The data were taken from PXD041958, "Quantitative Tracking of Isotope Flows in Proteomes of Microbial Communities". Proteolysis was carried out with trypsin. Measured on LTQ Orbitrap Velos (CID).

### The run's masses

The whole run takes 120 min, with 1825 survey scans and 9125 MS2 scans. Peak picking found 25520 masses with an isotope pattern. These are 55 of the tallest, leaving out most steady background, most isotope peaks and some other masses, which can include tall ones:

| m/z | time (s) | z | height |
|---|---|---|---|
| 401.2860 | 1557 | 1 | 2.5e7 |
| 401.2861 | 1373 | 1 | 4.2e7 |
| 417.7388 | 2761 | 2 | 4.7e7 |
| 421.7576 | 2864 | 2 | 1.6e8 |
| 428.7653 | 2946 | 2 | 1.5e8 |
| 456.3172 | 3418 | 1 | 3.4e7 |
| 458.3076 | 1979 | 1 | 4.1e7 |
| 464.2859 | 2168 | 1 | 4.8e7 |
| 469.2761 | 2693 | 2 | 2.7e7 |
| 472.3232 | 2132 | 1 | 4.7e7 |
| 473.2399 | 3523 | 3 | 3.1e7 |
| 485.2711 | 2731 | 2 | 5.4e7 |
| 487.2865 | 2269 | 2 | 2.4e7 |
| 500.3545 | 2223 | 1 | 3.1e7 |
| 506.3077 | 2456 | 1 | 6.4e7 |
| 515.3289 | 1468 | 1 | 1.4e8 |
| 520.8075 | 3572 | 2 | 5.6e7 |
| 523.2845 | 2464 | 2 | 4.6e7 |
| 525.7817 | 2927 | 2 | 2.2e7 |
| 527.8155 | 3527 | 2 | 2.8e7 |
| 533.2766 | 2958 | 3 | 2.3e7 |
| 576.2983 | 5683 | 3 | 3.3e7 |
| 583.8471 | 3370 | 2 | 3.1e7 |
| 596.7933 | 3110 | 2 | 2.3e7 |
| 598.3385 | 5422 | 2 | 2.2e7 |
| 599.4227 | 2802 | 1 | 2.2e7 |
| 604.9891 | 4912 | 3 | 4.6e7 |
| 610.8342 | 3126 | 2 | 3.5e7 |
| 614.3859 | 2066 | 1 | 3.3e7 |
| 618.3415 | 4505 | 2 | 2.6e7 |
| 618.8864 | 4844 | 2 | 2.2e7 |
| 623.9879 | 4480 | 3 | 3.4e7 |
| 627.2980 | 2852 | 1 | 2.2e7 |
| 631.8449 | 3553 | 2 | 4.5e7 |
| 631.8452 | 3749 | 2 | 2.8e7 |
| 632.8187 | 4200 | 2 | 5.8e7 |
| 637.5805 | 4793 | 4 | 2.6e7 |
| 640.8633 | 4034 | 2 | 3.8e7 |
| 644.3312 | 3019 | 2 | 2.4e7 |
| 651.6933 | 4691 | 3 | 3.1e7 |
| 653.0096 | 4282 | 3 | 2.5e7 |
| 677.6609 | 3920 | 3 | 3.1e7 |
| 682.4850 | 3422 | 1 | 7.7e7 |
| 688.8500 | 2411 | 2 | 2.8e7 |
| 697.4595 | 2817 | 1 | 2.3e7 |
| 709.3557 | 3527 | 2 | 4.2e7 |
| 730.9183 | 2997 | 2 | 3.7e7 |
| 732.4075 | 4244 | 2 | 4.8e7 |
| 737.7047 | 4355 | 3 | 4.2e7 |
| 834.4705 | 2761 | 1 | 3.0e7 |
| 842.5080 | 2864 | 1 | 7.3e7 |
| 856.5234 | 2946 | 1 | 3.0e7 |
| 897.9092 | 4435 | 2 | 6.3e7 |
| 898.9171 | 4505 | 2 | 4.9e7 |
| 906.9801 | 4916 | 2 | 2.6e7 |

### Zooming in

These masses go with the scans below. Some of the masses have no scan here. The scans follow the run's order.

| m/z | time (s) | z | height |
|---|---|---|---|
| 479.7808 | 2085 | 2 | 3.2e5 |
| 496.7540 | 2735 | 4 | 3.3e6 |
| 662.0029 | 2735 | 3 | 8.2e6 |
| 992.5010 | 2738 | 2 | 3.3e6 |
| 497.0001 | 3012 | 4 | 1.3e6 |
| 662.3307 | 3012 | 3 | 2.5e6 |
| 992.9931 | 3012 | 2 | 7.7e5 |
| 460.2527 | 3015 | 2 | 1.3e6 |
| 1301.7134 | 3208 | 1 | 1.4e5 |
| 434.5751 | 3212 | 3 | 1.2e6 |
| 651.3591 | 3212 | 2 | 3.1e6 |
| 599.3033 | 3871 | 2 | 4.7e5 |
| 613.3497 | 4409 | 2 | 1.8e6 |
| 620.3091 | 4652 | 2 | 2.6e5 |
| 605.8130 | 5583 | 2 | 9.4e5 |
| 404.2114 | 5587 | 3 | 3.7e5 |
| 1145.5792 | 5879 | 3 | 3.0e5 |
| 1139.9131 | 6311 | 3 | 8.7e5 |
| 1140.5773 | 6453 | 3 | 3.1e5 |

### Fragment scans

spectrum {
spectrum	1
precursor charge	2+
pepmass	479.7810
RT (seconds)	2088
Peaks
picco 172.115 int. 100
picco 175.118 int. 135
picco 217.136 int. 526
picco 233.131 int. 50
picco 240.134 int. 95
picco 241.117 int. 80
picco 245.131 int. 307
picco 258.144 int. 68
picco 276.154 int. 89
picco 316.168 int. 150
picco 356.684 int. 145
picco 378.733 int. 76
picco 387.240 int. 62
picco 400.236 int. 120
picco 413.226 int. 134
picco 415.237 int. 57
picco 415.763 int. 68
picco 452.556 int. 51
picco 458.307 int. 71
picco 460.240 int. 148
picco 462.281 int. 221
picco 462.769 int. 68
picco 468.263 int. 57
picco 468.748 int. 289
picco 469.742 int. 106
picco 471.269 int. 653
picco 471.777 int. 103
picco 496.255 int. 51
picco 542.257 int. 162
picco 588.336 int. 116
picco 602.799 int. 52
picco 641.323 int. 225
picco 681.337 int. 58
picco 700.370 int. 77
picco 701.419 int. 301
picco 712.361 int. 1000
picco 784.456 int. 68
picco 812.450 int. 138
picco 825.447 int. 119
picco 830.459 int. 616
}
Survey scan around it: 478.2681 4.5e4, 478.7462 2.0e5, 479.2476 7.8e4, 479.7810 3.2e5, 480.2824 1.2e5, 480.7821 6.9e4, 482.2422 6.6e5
What each peak is:
mz,ion
240.134,b2-H2O
241.117,b2-NH3
258.144,b2
276.154,y2
471.269,precursor-NH3^2
588.336,y5
701.419,y6
784.456,a7
812.450,b7
830.459,y7
Matches: {"KEIAQLEK": "strong"}

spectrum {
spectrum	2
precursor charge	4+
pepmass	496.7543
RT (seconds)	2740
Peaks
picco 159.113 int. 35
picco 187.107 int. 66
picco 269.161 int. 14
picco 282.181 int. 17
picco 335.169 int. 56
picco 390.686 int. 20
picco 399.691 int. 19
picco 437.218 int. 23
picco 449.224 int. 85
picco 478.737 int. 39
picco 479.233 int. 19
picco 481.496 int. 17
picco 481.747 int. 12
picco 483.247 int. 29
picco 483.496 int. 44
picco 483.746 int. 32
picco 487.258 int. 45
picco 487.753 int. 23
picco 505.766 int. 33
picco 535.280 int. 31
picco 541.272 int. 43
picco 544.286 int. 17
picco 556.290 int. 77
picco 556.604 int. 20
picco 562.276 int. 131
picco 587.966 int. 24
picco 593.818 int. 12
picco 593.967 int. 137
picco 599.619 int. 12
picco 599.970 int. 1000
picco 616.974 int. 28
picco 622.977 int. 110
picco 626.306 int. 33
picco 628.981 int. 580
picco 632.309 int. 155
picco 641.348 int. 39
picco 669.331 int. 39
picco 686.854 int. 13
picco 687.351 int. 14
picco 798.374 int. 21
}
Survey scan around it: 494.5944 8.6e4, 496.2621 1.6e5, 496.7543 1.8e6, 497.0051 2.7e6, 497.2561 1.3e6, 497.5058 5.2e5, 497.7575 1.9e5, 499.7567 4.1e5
What each peak is:
mz,ion
159.113,a2
187.107,b2
282.181,b3-H2O
335.169,y7^2
390.686,y8-H2O^2
399.691,y8^2
437.218,b8^2
449.224,y9^2
478.737,b9-H2O^2
479.233,b9-NH3^2
505.766,y10^2
535.280,b10-H2O^2
541.272,y5
544.286,b10^2
556.290,y11^2
562.276,y16^3
593.818,b11^2
599.970,y17^3
628.981,y18^3
669.331,y7
686.854,b13^2
687.351,b13^2 M+1
798.374,y8
Matches: {"VSIDKDNTTIVEGAGEHAK": "very strong"}

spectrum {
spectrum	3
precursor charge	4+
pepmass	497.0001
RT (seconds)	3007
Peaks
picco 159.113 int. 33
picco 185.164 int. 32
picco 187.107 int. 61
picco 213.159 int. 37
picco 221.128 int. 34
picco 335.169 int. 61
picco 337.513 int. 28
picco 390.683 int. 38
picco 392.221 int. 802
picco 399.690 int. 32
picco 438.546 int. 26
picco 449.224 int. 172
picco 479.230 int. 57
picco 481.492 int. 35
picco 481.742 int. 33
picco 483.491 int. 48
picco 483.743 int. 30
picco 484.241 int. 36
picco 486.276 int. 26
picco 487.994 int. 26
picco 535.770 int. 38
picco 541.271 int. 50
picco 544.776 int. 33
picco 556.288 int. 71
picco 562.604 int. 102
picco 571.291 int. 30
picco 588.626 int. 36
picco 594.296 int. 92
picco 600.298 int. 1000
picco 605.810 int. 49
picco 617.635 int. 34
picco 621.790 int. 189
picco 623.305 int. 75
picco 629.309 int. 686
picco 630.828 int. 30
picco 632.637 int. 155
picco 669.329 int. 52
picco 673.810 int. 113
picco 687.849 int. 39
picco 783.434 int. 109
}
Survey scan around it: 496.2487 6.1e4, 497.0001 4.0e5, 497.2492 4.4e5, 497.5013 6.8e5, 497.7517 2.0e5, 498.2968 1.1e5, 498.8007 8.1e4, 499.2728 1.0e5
Relative to scan 2, this peptide measures about 0.98 Da heavier. Shared peaks include that scan's b2, y5, y7, y7^2, y8^2, y9^2 and y11^2. Shifted by that mass, divided by the ion's charge: scan 2's b10^2 to 544.776, y16^3 to 562.604, y17^3 to 600.298, y18^3 to 629.309.
What each peak is:
mz,ion
159.113,a2
185.164,IV-CO internal
187.107,b2
213.159,IV internal
335.169,y7^2
337.513,y10^3
390.683,y8-H2O^2
399.690,y8^2
449.224,y9^2
479.230,b9-H2O^2
535.770,b10-H2O^2
541.271,y5
544.776,b10^2
556.288,y11^2
562.604,y16^3
594.296,y6-H2O
600.298,y17^3
629.309,y18^3
669.329,y7
Matches: {"VSIDKDN[Deamidated]TTIVEGAGEHAK": "strong"}

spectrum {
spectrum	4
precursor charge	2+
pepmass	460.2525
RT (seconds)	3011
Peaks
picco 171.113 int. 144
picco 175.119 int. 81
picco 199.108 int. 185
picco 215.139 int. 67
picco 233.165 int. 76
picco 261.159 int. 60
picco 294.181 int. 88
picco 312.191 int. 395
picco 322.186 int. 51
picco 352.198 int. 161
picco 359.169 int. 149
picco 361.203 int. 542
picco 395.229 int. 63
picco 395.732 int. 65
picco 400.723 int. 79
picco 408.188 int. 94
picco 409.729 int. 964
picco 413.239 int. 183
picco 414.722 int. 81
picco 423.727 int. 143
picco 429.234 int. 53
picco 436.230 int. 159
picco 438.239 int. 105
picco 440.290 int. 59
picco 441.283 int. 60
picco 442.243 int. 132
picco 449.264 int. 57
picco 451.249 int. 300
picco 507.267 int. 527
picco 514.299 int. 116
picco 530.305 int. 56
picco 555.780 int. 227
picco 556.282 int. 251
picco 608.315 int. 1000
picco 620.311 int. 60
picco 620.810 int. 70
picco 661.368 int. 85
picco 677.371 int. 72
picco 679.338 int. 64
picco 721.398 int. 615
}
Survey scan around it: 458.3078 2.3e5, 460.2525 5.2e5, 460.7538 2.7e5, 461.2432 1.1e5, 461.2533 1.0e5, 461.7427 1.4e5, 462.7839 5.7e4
What each peak is: none made
Matches: unknown

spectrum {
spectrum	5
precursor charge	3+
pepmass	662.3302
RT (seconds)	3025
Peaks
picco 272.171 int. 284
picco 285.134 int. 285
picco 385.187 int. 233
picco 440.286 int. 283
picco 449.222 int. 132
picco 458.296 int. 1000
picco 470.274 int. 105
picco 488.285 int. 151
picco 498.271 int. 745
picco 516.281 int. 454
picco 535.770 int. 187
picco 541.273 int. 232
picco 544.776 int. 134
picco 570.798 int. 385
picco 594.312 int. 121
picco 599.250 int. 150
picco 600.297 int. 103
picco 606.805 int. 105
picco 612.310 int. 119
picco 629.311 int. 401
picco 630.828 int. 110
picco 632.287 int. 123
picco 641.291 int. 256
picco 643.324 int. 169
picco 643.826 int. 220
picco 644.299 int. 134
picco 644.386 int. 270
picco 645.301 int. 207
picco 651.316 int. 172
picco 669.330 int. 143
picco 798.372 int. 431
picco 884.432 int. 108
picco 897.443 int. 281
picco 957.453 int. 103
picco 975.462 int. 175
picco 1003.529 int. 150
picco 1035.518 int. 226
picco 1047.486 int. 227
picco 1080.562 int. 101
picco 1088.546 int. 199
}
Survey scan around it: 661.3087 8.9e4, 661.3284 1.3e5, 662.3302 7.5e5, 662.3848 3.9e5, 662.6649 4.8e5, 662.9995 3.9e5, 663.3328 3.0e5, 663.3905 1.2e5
The same neutral mass as scan 3, in a different charge state and at about the same time. The peaks in common include scan 3's b10^2, y5, y7, y9^2, y17^3 and y18^3.
What each peak is:
mz,ion
449.222,y9^2
535.770,b10-H2O^2
541.273,y5
544.776,b10^2
594.312,b11^2
600.297,y17^3
612.310,y6
629.311,y18^3
651.316,y7-H2O
669.330,y7
798.372,y8
897.443,y9
957.453,b9-H2O
975.462,b9
1088.546,b10
Matches: {"VSIDKDN[Deamidated]TTIVEGAGEHAK": "moderate"}

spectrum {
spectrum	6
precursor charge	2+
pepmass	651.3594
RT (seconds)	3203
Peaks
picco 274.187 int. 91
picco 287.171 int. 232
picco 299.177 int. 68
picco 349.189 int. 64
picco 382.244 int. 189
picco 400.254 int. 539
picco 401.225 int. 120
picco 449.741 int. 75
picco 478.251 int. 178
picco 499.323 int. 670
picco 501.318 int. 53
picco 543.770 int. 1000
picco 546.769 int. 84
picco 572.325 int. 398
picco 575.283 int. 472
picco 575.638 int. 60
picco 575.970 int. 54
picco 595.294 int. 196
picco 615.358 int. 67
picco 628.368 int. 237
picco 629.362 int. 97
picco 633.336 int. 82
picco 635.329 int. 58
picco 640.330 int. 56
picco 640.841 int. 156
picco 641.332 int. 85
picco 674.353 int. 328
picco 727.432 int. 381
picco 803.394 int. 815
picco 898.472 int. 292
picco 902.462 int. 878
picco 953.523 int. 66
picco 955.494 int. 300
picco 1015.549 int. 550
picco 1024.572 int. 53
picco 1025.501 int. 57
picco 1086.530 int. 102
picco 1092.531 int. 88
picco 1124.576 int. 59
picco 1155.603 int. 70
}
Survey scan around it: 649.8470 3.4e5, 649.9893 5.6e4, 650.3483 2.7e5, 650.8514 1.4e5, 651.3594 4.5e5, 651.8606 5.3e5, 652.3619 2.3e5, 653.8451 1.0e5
What each peak is:
mz,ion
287.171,b3
349.189,y3
382.244,b4-H2O
400.254,b4
499.323,b5
572.325,y10^2
575.283,y5
628.368,b6
674.353,y6
727.432,b7
803.394,y7
902.462,y8
953.523,b9
1015.549,y9
1024.572,b10
1155.603,b11
Matches: {"TGKLVEVPEAMK": "very strong"}

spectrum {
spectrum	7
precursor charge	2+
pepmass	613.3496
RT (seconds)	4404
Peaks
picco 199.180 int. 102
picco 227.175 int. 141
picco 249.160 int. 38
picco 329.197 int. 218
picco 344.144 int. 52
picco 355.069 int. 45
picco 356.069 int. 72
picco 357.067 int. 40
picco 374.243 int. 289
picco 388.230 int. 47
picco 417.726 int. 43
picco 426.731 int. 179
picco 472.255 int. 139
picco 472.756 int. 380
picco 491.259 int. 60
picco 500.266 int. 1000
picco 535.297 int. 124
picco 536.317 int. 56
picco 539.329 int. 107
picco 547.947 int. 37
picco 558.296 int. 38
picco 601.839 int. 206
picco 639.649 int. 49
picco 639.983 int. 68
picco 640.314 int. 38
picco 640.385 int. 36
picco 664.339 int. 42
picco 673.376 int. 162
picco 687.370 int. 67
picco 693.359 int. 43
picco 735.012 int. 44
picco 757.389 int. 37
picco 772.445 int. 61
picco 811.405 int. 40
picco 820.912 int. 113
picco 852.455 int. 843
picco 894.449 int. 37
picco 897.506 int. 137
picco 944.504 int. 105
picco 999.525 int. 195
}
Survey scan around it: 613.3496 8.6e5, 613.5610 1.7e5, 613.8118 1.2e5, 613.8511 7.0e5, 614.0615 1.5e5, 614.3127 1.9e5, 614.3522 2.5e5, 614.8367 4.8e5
What each peak is:
mz,ion
199.180,a2
227.175,b2
374.243,b3
417.726,y8-H2O^2
426.731,y8^2
491.259,y9-H2O^2
500.266,y9^2
539.329,y5
687.370,b6
852.455,y8
897.506,b8
999.525,y9
Matches: {"ILFPDTPIPGR": "very strong"}

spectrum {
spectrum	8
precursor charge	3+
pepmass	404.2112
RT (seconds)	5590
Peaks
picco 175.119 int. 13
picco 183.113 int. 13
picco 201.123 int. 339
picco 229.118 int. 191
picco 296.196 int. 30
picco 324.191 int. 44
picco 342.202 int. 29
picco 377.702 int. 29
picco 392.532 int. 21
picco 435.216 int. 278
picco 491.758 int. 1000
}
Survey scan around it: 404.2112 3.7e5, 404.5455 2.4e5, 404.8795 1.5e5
What each peak is:
mz,ion
175.119,y1
201.123,a2
229.118,b2
324.191,b3-H2O
342.202,b3
377.702,y5^2
435.216,y6^2
491.758,y7^2
Matches: {"DLLDFFQ[Deamidated]RR": "strong"}

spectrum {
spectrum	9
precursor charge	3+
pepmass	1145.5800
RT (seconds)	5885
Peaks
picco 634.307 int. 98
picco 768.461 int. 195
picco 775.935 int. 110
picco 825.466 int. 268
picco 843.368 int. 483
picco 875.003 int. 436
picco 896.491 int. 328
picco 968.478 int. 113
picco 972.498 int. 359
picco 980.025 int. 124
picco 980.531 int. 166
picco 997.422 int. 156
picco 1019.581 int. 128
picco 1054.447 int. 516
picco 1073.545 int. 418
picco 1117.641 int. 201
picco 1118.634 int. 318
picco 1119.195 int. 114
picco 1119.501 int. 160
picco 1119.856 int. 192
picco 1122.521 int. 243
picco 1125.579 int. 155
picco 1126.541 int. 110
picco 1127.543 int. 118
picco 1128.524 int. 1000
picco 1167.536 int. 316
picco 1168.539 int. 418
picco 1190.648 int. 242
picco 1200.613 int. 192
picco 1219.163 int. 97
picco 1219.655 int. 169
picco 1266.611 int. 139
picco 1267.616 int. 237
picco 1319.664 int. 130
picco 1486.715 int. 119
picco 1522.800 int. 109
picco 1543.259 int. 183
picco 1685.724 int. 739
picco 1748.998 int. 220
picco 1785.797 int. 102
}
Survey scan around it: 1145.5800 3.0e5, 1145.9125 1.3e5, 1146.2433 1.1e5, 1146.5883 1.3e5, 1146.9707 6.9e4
What each peak is:
mz,ion
634.307,y6
768.461,b8
775.935,b15^2
825.466,b16^2
843.368,y15^2
875.003,b17^2
997.422,y9
1054.447,y10
1125.579,b21-NH3^2
1167.536,y11
1168.539,y11 M+1
1190.648,b22^2
1219.163,b23^2
1219.655,b23^2 M+1
1486.715,b28^2
1543.259,b29^2
1685.724,y15
1748.998,b17
Matches: {"KAGGVILEPIMNVEVVVPEEYLGDTM[Oxidation]GDLSSR as its M+1 isotope": "strong"}

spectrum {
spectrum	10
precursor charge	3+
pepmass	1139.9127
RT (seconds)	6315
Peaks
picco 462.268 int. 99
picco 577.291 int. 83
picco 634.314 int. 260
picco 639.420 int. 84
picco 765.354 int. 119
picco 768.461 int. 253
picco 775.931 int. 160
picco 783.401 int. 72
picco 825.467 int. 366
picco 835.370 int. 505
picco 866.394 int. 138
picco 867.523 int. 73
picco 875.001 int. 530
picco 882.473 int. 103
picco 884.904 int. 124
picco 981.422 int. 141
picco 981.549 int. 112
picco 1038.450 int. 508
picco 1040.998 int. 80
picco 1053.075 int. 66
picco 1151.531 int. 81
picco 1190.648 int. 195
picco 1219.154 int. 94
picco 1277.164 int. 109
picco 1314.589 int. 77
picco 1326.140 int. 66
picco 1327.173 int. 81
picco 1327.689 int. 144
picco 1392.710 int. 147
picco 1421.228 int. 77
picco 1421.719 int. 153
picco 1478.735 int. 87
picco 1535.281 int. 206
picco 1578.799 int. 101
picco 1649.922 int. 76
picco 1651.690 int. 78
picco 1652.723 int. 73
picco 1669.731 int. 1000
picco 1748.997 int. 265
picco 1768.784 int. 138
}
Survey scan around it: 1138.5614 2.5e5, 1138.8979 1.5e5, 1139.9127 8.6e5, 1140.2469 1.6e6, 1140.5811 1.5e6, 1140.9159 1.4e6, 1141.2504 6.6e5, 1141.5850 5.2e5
What each peak is:
mz,ion
462.268,y4
577.291,y5
634.314,y6
639.420,b7
765.354,y7
768.461,b8
775.931,b15^2
825.467,b16^2
835.370,y15^2
866.394,y8
875.001,b17^2
884.904,y16^2
981.422,y9
1038.450,y10
1151.531,y11
1190.648,b22^2
1219.154,b23^2
1314.589,y12
1392.710,b26^2
1421.228,b27^2
1421.719,b27^2 M+1
1478.735,b28^2
1535.281,b29^2
1578.799,b30^2
1649.922,b16
1652.723,y15-NH3
1669.731,y15
1748.997,b17
1768.784,y16
Matches: {"KAGGVILEPIMNVEVVVPEEYLGDTMGDLSSR": "very strong"}

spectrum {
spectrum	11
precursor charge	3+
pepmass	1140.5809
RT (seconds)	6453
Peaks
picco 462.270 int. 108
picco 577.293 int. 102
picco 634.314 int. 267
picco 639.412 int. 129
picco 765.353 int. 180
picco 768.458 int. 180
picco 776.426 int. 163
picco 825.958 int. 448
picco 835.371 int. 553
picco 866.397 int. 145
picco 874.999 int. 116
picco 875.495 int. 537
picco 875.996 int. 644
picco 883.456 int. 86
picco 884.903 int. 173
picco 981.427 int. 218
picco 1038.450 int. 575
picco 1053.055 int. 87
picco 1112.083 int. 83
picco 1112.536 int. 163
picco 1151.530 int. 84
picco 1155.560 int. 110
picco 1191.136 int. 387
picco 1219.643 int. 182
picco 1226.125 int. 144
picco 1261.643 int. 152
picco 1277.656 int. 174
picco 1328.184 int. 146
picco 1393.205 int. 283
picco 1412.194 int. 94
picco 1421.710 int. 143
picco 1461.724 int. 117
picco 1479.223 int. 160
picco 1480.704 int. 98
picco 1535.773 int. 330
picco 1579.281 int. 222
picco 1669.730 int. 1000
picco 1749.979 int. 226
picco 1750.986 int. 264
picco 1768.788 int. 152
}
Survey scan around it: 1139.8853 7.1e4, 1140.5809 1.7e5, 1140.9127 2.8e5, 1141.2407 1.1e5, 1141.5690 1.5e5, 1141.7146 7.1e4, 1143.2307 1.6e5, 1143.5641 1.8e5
What each peak is:
mz,ion
462.270,y4
577.293,y5
634.314,y6
639.412,b7
765.353,y7
768.458,b8
776.426,b15^2
825.958,b16^2
835.371,y15^2
866.397,y8
875.495,b17^2
875.996,b17^2 M+1
884.903,y16^2
981.427,y9
1038.450,y10
1053.055,b20^2
1151.530,y11
1191.136,b22^2
1219.643,b23^2
1393.205,b26^2
1421.710,b27^2
1479.223,b28^2
1535.773,b29^2
1579.281,b30^2
1669.730,y15
1749.979,b17
1750.986,b17 M+1
1768.788,y16
Matches: {"KAGGVILEPIMN[Deamidated]VEVVVPEEYLGDTMGDLSSR as its M+1 isotope": "strong"}

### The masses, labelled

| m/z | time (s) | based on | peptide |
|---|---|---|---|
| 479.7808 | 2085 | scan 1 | KEIAQLEK |
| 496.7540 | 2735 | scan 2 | VSIDKDNTTIVEGAGEHAK |
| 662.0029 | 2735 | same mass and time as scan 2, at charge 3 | VSIDKDNTTIVEGAGEHAK |
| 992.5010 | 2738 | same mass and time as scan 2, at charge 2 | VSIDKDNTTIVEGAGEHAK |
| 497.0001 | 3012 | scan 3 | VSIDKDN[Deamidated]TTIVEGAGEHAK |
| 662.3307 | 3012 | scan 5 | VSIDKDN[Deamidated]TTIVEGAGEHAK (uncertain) |
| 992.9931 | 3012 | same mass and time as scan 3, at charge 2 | VSIDKDN[Deamidated]TTIVEGAGEHAK |
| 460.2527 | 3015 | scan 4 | no label |
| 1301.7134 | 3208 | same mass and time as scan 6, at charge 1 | TGKLVEVPEAMK |
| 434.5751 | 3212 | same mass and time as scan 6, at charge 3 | TGKLVEVPEAMK |
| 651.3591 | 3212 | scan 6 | TGKLVEVPEAMK |
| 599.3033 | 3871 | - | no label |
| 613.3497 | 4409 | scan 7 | ILFPDTPIPGR |
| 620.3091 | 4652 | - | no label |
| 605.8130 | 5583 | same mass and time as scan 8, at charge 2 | DLLDFFQ[Deamidated]RR |
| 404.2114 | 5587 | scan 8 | DLLDFFQ[Deamidated]RR |
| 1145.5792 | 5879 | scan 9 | KAGGVILEPIMNVEVVVPEEYLGDTM[Oxidation]GDLSSR as its M+1 isotope |
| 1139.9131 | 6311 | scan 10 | KAGGVILEPIMNVEVVVPEEYLGDTMGDLSSR |
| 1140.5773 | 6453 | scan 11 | KAGGVILEPIMN[Deamidated]VEVVVPEEYLGDTMGDLSSR as its M+1 isotope |